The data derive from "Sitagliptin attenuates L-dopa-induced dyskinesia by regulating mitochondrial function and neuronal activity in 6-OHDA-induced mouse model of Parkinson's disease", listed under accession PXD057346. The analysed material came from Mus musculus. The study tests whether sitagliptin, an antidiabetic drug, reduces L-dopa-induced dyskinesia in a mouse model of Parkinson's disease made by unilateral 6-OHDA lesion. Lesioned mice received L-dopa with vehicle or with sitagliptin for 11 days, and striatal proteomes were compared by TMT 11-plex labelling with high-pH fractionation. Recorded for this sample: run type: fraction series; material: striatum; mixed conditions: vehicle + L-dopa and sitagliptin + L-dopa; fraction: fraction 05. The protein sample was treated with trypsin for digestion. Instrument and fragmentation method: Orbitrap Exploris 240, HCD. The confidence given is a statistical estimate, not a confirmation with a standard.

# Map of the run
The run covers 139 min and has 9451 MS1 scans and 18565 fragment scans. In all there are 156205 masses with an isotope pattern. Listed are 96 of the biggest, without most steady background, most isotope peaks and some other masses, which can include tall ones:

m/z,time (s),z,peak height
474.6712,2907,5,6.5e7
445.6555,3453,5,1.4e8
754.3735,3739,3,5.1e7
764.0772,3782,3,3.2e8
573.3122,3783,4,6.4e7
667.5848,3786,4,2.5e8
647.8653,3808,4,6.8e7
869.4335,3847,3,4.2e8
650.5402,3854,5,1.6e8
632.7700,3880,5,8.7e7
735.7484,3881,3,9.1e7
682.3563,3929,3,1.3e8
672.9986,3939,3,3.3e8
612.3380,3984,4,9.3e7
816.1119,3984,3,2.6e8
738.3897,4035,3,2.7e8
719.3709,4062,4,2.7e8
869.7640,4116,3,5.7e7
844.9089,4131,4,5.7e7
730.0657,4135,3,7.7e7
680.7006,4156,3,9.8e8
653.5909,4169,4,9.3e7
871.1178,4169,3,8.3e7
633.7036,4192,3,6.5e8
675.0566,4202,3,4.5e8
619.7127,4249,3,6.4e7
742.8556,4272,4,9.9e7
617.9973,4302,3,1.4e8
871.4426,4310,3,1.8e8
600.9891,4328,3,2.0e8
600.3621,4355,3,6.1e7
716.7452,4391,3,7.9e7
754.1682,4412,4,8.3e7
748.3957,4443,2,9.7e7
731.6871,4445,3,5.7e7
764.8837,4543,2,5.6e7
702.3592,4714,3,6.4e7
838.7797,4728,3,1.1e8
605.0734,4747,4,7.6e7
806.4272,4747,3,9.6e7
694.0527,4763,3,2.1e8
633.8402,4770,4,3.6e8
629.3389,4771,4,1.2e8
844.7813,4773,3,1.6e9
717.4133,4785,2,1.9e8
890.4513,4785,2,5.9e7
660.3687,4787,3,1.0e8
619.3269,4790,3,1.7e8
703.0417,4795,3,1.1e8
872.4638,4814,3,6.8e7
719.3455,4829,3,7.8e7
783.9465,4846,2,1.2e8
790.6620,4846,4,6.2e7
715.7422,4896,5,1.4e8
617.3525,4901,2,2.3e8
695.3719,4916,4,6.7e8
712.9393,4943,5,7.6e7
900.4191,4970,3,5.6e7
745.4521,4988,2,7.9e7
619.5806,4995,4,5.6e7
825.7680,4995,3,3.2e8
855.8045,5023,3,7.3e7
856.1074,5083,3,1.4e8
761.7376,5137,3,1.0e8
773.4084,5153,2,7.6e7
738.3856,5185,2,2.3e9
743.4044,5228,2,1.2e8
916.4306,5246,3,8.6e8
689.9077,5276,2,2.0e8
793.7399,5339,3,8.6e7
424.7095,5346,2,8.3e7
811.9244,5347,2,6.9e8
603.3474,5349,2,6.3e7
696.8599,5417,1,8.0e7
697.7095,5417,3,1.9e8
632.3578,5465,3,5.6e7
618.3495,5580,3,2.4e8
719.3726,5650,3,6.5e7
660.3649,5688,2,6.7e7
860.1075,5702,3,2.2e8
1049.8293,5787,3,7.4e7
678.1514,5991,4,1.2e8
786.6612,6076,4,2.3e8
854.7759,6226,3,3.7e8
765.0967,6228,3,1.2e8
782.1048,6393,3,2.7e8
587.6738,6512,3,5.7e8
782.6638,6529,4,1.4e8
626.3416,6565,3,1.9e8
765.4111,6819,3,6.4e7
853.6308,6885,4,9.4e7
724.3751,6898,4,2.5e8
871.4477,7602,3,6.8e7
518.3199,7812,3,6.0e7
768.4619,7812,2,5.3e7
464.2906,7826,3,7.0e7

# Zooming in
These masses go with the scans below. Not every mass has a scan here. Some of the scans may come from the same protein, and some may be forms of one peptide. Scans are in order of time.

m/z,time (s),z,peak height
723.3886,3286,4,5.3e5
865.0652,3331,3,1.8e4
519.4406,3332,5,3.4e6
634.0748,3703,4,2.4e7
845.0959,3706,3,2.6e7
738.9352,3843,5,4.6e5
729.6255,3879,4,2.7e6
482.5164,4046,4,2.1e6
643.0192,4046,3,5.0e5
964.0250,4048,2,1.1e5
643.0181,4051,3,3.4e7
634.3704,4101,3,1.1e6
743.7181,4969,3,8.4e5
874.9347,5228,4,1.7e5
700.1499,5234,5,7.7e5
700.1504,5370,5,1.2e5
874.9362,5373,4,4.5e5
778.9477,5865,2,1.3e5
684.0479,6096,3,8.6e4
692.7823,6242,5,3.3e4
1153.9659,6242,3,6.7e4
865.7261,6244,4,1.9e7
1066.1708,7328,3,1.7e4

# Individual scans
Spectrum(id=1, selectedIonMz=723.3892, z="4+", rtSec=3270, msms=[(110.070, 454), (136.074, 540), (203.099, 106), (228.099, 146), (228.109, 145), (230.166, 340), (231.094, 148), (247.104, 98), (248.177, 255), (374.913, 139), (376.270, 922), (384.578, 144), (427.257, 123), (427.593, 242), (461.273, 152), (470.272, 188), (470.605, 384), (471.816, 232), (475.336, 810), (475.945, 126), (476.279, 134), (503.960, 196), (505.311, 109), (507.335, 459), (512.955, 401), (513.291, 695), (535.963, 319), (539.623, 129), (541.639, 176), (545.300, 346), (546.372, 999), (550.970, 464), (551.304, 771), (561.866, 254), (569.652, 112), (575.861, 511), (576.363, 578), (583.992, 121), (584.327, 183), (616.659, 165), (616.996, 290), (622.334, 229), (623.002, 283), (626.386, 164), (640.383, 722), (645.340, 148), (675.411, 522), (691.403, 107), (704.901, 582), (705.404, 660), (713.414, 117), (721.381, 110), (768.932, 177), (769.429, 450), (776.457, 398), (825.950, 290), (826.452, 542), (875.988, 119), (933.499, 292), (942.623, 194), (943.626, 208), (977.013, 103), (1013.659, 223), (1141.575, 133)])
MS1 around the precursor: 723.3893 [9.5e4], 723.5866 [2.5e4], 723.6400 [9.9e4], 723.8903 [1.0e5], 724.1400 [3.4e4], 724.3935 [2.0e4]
Assigned peaks: y1 (376.27); y2 (475.34); y3 (546.37); y4 (675.41); y5 (776.46); y8 (1141.58); b4 (942.62); b4²⁺ (471.82); b5 (1013.66); b5²⁺ (507.34); b6²⁺ (575.86); b7²⁺ (640.38); b7³⁺ (427.26); b8²⁺ (704.90); b9²⁺ (768.93); b9³⁺ (512.96); b10²⁺ (825.95); b10³⁺ (550.97); b11³⁺ (583.99); b12³⁺ (622.33); internal TE-CO (203.10); internal TE (231.09); imm. H (110.07); imm. Y (136.07); intact tag (230.17); b9³⁺ iso1 (513.29); b10³⁺ iso1 (551.30); b6²⁺ iso1 (576.36); b11³⁺ iso1 (584.33); b8²⁺ iso1 (705.40); b10²⁺ iso1 (826.45); b4 iso1 (943.63)
Call: (tmt)-K(tmt)LLEAHEEQNVDSYTEAVK(tmt) (0.99)
From: Alpha-soluble NSF attachment protein (Napa, Q9DB05)

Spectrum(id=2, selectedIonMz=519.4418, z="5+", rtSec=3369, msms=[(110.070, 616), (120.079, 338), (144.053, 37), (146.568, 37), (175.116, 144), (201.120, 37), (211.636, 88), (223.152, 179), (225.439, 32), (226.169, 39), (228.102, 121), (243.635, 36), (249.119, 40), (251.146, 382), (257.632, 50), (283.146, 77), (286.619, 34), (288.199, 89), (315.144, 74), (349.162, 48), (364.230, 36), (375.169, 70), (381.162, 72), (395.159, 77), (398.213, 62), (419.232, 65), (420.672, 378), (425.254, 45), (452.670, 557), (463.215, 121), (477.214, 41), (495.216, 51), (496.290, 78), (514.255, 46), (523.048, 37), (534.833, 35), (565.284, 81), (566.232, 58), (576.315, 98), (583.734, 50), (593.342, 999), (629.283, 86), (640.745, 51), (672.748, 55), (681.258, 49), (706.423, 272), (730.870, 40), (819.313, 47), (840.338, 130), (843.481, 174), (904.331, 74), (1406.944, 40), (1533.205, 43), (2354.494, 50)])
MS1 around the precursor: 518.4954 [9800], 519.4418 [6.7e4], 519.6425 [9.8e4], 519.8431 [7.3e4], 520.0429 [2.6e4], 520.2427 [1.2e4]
Assigned peaks: y1 (175.12); y2 (288.20); y3 (425.25); y4 (496.29); y5 (593.34); y6 (706.42); y7 (843.48); b2 (514.26); b2²⁺ (257.63); b3 (629.28); b3²⁺ (315.14); b4²⁺ (395.16); b5 (904.33); b5²⁺ (452.67); b7²⁺ (566.23); b9²⁺ (681.26); b11²⁺ (819.31); y5-NH3 (576.32); b3-CH4SO (565.28); b5-CH4SO (840.34); b9-NH3²⁺ (672.75); internal LH-CO (223.15); internal LH (251.15); internal LHL (364.23); internal FLH (398.21); internal HLPA (419.23); imm. H (110.07); imm. F (120.08)
Call: (tmt)-M(ox)HDC(cam)DINDDEFLHLPAHLR (0.99)
From: Mitochondrial import inner membrane translocase subunit Tim29 (Timm29, Q8BGX2)

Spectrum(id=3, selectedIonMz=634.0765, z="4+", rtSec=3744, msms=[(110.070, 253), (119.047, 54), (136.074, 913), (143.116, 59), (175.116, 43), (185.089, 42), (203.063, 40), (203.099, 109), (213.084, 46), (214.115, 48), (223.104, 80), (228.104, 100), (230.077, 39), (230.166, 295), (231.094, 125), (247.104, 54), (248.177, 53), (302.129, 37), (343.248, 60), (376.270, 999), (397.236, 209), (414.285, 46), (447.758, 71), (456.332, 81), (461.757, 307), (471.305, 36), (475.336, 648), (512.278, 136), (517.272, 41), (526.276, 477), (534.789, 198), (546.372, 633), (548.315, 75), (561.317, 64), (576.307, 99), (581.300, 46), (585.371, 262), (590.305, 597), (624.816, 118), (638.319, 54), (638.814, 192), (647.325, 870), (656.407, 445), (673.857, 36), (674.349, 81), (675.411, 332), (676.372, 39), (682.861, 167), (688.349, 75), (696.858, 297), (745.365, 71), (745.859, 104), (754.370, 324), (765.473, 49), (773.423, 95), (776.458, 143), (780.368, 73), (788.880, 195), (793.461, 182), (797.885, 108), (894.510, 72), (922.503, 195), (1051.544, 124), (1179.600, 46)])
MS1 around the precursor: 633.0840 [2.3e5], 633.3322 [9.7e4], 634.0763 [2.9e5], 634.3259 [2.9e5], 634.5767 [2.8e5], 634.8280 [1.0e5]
Compared with scan 1, this peptide measures about 357.25 Da lighter. Recurring here: scan 1's y1, y2, y3, y4 and y5. Shifted by that mass, divided by the ion's charge: scan 1's b4 to 585.37 (b3 here), b5 to 656.41 (b4 here), b6²⁺ to 397.24 (b5²⁺ here), b7²⁺ to 461.76 (b6²⁺ here), b8²⁺ to 526.28 (b7²⁺ here).
Assigned peaks: y1 (376.27); y2 (475.34); y3 (546.37); y4 (675.41); y5 (776.46); b1 (343.25); b2 (456.33); b3 (585.37); b4 (656.41); b5 (793.46); b5²⁺ (397.24); b6 (922.50); b6²⁺ (461.76); b7 (1051.54); b7²⁺ (526.28); b8 (1179.60); b8²⁺ (590.31); b9²⁺ (647.33); b10²⁺ (696.86); b11²⁺ (754.37); b12²⁺ (797.89); b7-H2O²⁺ (517.27); b8-H2O²⁺ (581.30); b9-H2O²⁺ (638.32); b9-NH3²⁺ (638.81); b10-NH3²⁺ (688.35); b11-H2O²⁺ (745.37); b11-NH3²⁺ (745.86); b12-H2O²⁺ (788.88); a5 (765.47); a6 (894.51); internal DS (203.06); internal TE-CO (203.10); internal TE-H2O (213.08); internal NV (214.12); internal TE (231.09); internal VDS (302.13); imm. H (110.07); imm. Y (136.07); intact tag (230.17)
Call: (tmt)-LLEAHEEQNVDSYTEAVK(tmt) (0.99)
From: Alpha-soluble NSF attachment protein (Napa, Q9DB05)

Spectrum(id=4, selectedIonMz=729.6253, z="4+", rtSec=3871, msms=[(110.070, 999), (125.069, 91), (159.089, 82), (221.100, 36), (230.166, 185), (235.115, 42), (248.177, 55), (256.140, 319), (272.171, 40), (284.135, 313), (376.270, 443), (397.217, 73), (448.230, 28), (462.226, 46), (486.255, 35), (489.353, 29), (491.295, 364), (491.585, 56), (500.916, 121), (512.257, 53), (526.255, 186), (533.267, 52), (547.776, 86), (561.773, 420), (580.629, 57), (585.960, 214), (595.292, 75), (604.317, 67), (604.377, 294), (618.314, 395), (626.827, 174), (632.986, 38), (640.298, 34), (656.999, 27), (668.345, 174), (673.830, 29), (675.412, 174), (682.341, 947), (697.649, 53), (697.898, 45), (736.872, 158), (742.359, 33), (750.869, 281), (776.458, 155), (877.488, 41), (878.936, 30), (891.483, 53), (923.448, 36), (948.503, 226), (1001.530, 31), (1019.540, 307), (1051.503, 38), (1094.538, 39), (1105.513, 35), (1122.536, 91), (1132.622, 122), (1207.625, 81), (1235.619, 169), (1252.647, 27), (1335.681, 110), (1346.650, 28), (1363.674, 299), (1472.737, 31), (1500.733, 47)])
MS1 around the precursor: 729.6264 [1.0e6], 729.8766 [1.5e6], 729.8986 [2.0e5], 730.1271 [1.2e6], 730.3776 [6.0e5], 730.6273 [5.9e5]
Assigned peaks: y1 (376.27); y2 (491.30); y3 (604.38); y4 (675.41); y5 (776.46); y6 (891.48); y7 (948.50); y8 (1019.54); y9 (1132.62); b5 (923.45); b5²⁺ (462.23); b6 (1051.50); b6²⁺ (526.26); b7 (1122.54); b7²⁺ (561.77); b8 (1235.62); b8²⁺ (618.31); b9 (1363.67); b9²⁺ (682.34); b10 (1500.73); b10²⁺ (750.87); b10³⁺ (500.92); b11³⁺ (533.27); b12³⁺ (595.29); b13³⁺ (632.99); y8-H2O (1001.53); b7-NH3 (1105.51); b9-NH3 (1346.65); b9-NH3²⁺ (673.83); b10-NH3²⁺ (742.36); a7 (1094.54); a8 (1207.63); a9 (1335.68); a10 (1472.74); internal HP (235.12); internal PW-CO (256.14); internal PW (284.14); internal PWI (397.22); internal PWIAGD (640.30); imm. H (110.07); imm. W (159.09); intact tag (230.17)
Call: (tmt)-RFTC(cam)EQALQHPWIAGDTALDK(tmt) (0.99)
From: Calcium/calmodulin-dependent protein kinase type 1 (Camk1, Q91YS8)

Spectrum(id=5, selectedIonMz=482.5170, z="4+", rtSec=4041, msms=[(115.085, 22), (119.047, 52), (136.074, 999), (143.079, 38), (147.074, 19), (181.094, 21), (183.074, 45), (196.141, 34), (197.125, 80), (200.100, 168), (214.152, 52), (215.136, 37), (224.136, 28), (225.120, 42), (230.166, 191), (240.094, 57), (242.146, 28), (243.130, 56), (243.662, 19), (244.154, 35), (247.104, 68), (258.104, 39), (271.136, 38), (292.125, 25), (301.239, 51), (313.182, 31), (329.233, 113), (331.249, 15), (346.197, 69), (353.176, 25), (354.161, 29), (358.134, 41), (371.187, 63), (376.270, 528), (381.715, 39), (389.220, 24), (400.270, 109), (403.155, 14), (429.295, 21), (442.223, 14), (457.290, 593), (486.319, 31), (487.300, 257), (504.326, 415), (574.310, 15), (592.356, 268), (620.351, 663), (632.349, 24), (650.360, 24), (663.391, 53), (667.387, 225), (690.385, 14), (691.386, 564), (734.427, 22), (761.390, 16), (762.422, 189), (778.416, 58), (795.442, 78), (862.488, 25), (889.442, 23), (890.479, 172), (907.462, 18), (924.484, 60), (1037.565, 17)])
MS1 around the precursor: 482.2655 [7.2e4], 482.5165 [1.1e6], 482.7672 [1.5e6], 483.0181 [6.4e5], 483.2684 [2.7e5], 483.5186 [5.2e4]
Assigned peaks: y1 (376.27); y2 (504.33); y3 (667.39); y4 (795.44); y5 (924.48); y6 (1037.57); b1 (329.23); b2 (400.27); b3 (457.29); b4 (620.35); b5 (691.39); b6 (762.42); b7 (890.48); y2-H2O (486.32); y2-NH3 (487.30); y2-NH3²⁺ (244.15); y3-NH3 (650.36); y4-NH3 (778.42); y5-NH3 (907.46); y7-H2O²⁺ (574.31); a1 (301.24); a3 (429.30); a4 (592.36); a5 (663.39); a6 (734.43); a7 (862.49); internal AA-CO (115.09); internal AA (143.08); internal AQ (200.10); internal QL-CO (214.15); internal LE-CO (215.14); internal LE-H2O (225.12); internal EQ-H2O (240.09); internal QL (242.15); internal LE (243.13); internal EQ (258.10); internal AAQ (271.14); internal QY (292.13); internal AQL (313.18); internal QLE-H2O (353.18); internal QLE (371.19); internal AQLE (442.22); imm. Y (136.07); intact tag (230.17)
Call: (tmt)-VAGYAAQLEQYQK(tmt) (0.99)
From: Alpha-soluble NSF attachment protein (Napa, Q9DB05)

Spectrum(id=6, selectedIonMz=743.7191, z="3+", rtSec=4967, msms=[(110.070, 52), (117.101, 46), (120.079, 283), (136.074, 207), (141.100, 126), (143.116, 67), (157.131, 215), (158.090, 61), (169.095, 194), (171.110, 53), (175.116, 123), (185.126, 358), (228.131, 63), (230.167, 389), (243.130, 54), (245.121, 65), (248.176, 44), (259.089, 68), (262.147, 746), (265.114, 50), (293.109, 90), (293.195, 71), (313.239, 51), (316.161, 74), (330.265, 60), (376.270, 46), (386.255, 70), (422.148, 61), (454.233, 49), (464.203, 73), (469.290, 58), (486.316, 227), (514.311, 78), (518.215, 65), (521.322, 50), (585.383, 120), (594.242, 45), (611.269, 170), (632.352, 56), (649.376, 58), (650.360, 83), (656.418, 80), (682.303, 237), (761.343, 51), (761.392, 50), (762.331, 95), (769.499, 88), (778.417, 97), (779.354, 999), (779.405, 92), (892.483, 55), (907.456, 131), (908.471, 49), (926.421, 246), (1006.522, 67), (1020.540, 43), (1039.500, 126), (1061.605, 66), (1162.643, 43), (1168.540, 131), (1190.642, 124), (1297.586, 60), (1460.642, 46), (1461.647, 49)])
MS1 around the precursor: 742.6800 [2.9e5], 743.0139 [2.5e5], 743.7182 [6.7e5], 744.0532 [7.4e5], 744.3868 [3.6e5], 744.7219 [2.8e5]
Assigned peaks: y1 (175.12); y2 (262.15); y4 (464.20); y5 (611.27); y6 (682.30); y7 (779.35); y8 (926.42); y9 (1039.50); y10 (1168.54); y11 (1297.59); y12 (1460.64); b2 (185.13); b5 (769.50); b7 (1061.61); b8 (1190.64); y1-NH3 (158.09); y2-NH3 (245.12); y5-NH3 (594.24); y7-H2O (761.34); y7-NH3 (762.33); a2 (157.13); a8 (1162.64); internal PA-CO (141.10); internal AV-CO (143.12); internal PA (169.10); internal AV (171.11); internal VQ (228.13); internal EL (243.13); internal EE (259.09); internal YE-CO (265.11); internal YE (293.11); internal FPA (316.16); internal YEE (422.15); internal QK(tmt) (486.32); internal PAFSD (518.22); internal K(tmt)Y (521.32); internal VQK(tmt) (585.38); internal K(tmt)YE-H2O (632.35); internal QK(tmt)Y (649.38); internal K(tmt)YE (650.36); internal AVQK(tmt) (656.42); internal QK(tmt)YE (778.42); internal K(tmt)YEE (779.41); imm. F (120.08); imm. Y (136.07); intact tag (230.17); y12 iso1 (1461.65)
Call: LAVQK(tmt)YEELFPAFSDSR (0.99)
From: Alpha-soluble NSF attachment protein (Napa, Q9DB05)

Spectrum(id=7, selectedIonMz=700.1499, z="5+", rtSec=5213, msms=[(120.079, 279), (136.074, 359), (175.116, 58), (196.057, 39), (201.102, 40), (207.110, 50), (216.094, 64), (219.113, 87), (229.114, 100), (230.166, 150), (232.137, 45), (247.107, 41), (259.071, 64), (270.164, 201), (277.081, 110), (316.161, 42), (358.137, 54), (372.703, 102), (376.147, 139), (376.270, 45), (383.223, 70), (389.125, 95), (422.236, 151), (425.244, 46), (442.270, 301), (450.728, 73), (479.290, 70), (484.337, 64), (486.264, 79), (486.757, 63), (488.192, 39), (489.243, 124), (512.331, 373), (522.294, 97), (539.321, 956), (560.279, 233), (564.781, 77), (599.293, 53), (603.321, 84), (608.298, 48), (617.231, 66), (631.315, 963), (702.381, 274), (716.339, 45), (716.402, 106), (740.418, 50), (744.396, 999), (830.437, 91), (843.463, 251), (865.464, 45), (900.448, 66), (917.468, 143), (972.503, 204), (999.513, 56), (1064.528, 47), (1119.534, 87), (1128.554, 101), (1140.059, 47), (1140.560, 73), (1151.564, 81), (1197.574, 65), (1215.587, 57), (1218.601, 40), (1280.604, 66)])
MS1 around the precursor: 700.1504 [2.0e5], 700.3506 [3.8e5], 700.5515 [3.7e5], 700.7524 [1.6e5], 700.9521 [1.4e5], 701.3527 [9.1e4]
Assigned peaks: y1 (175.12); y2 (232.14); y4 (442.27); y5 (539.32); y5²⁺ (270.16); y6 (702.38); y7 (830.44); y8 (917.47); y9 (1064.53); y10 (1151.56); y11 (1280.60); y18²⁺ (1140.06); b3 (489.24); b4 (560.28); b5 (631.32); b6 (744.40); b7 (843.46); b8 (972.50); b9 (1119.53); b10 (1218.60); b13²⁺ (865.46); y4-NH3 (425.24); y5-NH3 (522.29); y8-NH3 (900.45); y8-NH3²⁺ (450.73); a5 (603.32); a6 (716.40); internal SQ (216.09); internal M(ox)V-CO (219.11); internal VE (229.11); internal M(ox)V (247.11); internal EM(ox)-H2O (259.07); internal EM(ox) (277.08); internal VEM(ox)-H2O (358.14); internal VEM(ox) (376.15); internal PMC(cam) (389.13); internal PMC(cam)V (488.19); internal PGK(tmt) (512.33); internal PMC(cam)VE (617.23); internal PGK(tmt)PM (740.42); imm. F (120.08); imm. Y (136.07); intact tag (230.17); y18²⁺ iso1 (1140.56)
Call: (tmt)-SGDAAIVEM(ox)VPGK(tmt)PMC(cam)VESFSQYPPLGR (0.99)
From: Elongation factor 1-alpha 2 (Eef1a2, P62631)

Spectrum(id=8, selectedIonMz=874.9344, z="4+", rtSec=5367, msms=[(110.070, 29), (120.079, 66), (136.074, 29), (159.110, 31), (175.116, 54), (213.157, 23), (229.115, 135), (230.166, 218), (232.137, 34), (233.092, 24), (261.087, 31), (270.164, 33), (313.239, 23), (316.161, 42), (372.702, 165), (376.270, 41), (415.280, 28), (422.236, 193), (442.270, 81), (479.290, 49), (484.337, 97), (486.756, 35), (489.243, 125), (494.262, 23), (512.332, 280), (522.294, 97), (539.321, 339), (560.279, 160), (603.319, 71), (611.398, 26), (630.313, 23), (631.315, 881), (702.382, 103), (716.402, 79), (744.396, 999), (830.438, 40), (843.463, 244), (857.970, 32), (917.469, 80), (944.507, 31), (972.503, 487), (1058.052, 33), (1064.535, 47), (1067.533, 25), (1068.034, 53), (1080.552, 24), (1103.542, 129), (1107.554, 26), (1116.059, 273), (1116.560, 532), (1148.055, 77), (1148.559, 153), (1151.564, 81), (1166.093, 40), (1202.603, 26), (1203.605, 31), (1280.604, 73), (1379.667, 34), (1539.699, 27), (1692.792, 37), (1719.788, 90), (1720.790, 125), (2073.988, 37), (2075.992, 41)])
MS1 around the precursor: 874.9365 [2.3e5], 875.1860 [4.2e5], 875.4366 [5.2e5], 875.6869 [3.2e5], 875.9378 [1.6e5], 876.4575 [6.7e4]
The same neutral mass as scan 7, in a different charge state, but 3 min later. A modification may sit on another residue here, which would move the fragments between the two sites. Shared peaks include scan 7's y5, y5²⁺, y6, y7, y8, y9, y10 and y11.
Assigned peaks: y1 (175.12); y2 (232.14); y4 (442.27); y5 (539.32); y5²⁺ (270.16); y6 (702.38); y7 (830.44); y8 (917.47); y9 (1064.54); y10 (1151.56); y11 (1280.60); y12 (1379.67); y13 (1539.70); y18²⁺ (1148.06); b3 (489.24); b4 (560.28); b5 (631.32); b6 (744.40); b7 (843.46); b8 (972.50); b9 (1103.54); b10 (1202.60); y5-NH3 (522.29); y15-CH4SO (1719.79); y18-CH4SO²⁺ (1116.06); a5 (603.32); a6 (716.40); a8 (944.51); internal IV (213.16); internal VE (229.12); internal EM-CO (233.09); internal EM (261.09); internal GK(tmt) (415.28); internal PGK(tmt) (512.33); internal VPGK(tmt) (611.40); imm. F (120.08); imm. Y (136.07); intact tag (230.17); y18-CH4SO²⁺ iso1 (1116.56); y18²⁺ iso1 (1148.56); b10 iso1 (1203.61); y15-CH4SO iso1 (1720.79)
Call: (tmt)-SGDAAIVEMVPGK(tmt)PM(ox)C(cam)VESFSQYPPLGR (0.99)
From: Elongation factor 1-alpha 2 (Eef1a2, P62631)

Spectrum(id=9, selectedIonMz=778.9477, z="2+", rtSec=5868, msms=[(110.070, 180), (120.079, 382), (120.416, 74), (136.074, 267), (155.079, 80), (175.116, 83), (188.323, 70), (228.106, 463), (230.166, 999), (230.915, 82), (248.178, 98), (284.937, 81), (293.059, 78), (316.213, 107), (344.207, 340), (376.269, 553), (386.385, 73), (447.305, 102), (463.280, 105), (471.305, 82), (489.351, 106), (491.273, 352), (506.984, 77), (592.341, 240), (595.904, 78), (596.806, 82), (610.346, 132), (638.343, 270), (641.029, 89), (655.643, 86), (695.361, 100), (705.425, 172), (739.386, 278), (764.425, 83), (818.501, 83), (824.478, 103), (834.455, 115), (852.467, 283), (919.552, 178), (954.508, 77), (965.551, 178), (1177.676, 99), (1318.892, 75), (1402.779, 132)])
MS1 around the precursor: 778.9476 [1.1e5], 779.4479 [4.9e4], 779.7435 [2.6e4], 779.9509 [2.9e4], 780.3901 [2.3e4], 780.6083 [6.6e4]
Assigned peaks: y1 (376.27); y3 (592.34); y4 (705.43); y5 (818.50); y6 (919.55); b1 (344.21); b2 (491.27); b3 (638.34); b4 (739.39); b5 (852.47); b6 (965.55); b5-H2O (834.46); a1 (316.21); a2 (463.28); a3 (610.35); a5 (824.48); imm. F (120.08); intact tag (230.17)
Call: (tmt)-NFFTLLSEK(tmt) (0.99)
From: Protocadherin-betaT (Pcdhb20, Q925L1)

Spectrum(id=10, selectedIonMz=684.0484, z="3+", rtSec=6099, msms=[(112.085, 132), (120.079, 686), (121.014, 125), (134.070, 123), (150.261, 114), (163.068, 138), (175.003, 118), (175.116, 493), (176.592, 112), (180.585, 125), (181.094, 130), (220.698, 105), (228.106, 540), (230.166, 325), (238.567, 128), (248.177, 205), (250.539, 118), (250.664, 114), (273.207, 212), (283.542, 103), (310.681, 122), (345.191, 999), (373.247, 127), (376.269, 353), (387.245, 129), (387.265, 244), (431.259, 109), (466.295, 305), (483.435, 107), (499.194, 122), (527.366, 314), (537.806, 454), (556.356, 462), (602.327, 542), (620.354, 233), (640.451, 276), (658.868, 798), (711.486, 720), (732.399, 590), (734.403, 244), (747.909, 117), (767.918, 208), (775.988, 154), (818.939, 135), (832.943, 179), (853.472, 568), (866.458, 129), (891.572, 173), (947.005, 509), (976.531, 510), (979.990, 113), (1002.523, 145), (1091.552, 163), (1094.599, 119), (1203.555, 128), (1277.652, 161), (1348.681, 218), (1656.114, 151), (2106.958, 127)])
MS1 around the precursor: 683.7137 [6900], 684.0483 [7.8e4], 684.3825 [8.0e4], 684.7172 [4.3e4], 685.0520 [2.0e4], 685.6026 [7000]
Assigned peaks: y1 (175.12); y3 (387.27); y6 (734.40); y8 (976.53); y9 (1091.55); y11 (1277.65); y12 (1348.68); y13²⁺ (853.47); b1 (345.19); b3²⁺ (387.25); b6²⁺ (537.81); b7²⁺ (602.33); b8²⁺ (658.87); b9²⁺ (732.40); b10²⁺ (767.92); imm. R-NH3 (112.09); imm. F (120.08); intact tag (230.17)
Call: (tmt)-N(deam)K(tmt)ASVDELFAEIVR (0.99)
From: Ras-related protein Rap-2b (Rap2b, P61226)

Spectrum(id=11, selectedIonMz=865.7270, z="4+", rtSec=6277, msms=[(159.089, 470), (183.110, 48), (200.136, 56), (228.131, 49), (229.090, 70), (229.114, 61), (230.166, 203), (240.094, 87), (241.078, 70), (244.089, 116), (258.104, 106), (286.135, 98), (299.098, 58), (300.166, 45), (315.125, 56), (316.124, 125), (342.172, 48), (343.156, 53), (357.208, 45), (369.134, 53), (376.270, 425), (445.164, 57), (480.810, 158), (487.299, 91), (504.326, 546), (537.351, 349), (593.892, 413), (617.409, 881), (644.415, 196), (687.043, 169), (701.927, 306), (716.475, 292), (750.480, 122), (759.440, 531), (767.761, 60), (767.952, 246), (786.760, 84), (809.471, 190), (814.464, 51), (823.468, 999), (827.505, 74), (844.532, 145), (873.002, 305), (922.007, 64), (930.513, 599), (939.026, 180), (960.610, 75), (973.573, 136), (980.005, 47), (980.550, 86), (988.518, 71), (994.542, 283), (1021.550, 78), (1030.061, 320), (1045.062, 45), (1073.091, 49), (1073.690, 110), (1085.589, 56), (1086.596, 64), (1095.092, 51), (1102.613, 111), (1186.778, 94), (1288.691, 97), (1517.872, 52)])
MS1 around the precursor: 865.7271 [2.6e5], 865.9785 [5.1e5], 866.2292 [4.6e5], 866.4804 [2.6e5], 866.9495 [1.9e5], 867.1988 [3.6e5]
Assigned peaks: y1 (376.27); y2 (504.33); y3 (617.41); y4 (716.48); y5 (844.53); y6 (973.57); y7 (1102.61); y8 (1288.69); b2 (750.48); b4 (960.61); b4²⁺ (480.81); b5 (1073.69); b5²⁺ (537.35); b6 (1186.78); b6²⁺ (593.89); b7²⁺ (644.42); b8²⁺ (701.93); b9 (1517.87); b9²⁺ (759.44); b10²⁺ (823.47); b11²⁺ (873.00); b12²⁺ (930.51); b13²⁺ (994.54); b14²⁺ (1030.06); b15²⁺ (1086.60); y5-NH3 (827.51); y7-NH3 (1085.59); b10-H2O²⁺ (814.46); b12-NH3²⁺ (922.01); b14-NH3²⁺ (1021.55); internal QV-CO (200.14); internal QV (228.13); internal EQ-H2O (240.09); internal DQ (244.09); internal EQ (258.10); internal LW (300.17); internal DQA (315.13); internal WE (316.12); internal DQV (343.16); internal WEE (445.16); imm. W (159.09); intact tag (230.17)
Call: (tmt)-YK(tmt)PIILTDDQVDQALWEEQVLQK(tmt) (0.99)
From: Mitochondrial import inner membrane translocase subunit Tim29 (Timm29, Q8BGX2)

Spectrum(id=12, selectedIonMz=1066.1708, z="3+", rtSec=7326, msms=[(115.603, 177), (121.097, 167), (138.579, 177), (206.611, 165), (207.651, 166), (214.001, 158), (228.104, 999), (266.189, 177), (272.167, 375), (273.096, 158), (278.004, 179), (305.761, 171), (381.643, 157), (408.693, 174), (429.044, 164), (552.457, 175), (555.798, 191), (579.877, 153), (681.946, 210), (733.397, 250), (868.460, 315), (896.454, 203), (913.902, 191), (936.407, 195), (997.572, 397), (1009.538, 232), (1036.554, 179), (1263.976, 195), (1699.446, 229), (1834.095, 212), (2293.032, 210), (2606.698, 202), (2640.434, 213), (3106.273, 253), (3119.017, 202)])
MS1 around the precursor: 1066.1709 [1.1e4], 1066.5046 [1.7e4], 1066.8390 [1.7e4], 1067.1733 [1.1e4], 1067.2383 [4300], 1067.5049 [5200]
Assigned peaks: y2 (272.17); b5 (733.40); b6 (896.45); b7 (1009.54)
Call: (tmt)-ALDFGYLTQDM(ox)IDDYEPALM(ox)FTIPR (0.60)
From: Lateral signaling target protein 2 homolog (Zfyve28, Q6ZPK7), if the peptide is right

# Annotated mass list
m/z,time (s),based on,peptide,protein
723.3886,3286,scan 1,(tmt)-K(tmt)LLEAHEEQNVDSYTEAVK(tmt),Napa
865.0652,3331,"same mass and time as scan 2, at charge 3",(tmt)-M(ox)HDC(cam)DINDDEFLHLPAHLR,Timm29
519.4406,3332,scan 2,(tmt)-M(ox)HDC(cam)DINDDEFLHLPAHLR,Timm29
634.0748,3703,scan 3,(tmt)-LLEAHEEQNVDSYTEAVK(tmt),Napa
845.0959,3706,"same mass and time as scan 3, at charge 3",(tmt)-LLEAHEEQNVDSYTEAVK(tmt),Napa
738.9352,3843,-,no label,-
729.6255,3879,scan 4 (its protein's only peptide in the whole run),(tmt)-RFTC(cam)EQALQHPWIAGDTALDK(tmt),Camk1 (rests on one peptide)
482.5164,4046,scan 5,(tmt)-VAGYAAQLEQYQK(tmt),Napa
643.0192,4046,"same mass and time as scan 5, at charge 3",(tmt)-VAGYAAQLEQYQK(tmt),Napa
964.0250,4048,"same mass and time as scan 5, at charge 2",(tmt)-VAGYAAQLEQYQK(tmt),Napa
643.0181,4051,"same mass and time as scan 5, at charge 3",(tmt)-VAGYAAQLEQYQK(tmt),Napa
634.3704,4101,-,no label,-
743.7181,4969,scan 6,LAVQK(tmt)YEELFPAFSDSR,Napa
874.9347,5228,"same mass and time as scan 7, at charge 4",(tmt)-SGDAAIVEM(ox)VPGK(tmt)PMC(cam)VESFSQYPPLGR,Eef1a2
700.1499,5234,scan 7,(tmt)-SGDAAIVEM(ox)VPGK(tmt)PMC(cam)VESFSQYPPLGR,Eef1a2
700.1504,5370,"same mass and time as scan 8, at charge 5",(tmt)-SGDAAIVEMVPGK(tmt)PM(ox)C(cam)VESFSQYPPLGR,Eef1a2
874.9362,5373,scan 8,(tmt)-SGDAAIVEMVPGK(tmt)PM(ox)C(cam)VESFSQYPPLGR,Eef1a2
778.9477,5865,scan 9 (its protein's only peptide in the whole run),(tmt)-NFFTLLSEK(tmt),Pcdhb20 (rests on one peptide)
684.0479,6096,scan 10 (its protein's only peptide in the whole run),(tmt)-N(deam)K(tmt)ASVDELFAEIVR,Rap2b (rests on one peptide)
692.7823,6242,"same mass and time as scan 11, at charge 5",(tmt)-YK(tmt)PIILTDDQVDQALWEEQVLQK(tmt),Timm29
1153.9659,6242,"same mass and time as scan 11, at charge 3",(tmt)-YK(tmt)PIILTDDQVDQALWEEQVLQK(tmt),Timm29
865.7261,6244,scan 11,(tmt)-YK(tmt)PIILTDDQVDQALWEEQVLQK(tmt),Timm29
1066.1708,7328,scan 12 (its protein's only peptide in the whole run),(tmt)-ALDFGYLTQDM(ox)IDDYEPALM(ox)FTIPR (uncertain),"Zfyve28, if the peptide is right (rests on one peptide)"

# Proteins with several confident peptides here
- Scans 1, 3, 5 and 6: 4 peptides of Alpha-soluble NSF attachment protein (Napa, Q9DB05). These scans cover residues 168-180, 223-239 and 246-264 of its 295 residues.
- Scans 2 and 11: 2 peptides of Mitochondrial import inner membrane translocase subunit Tim29 (Timm29, Q8BGX2). These scans cover residues 185-203 and 223-245 of its 266 residues.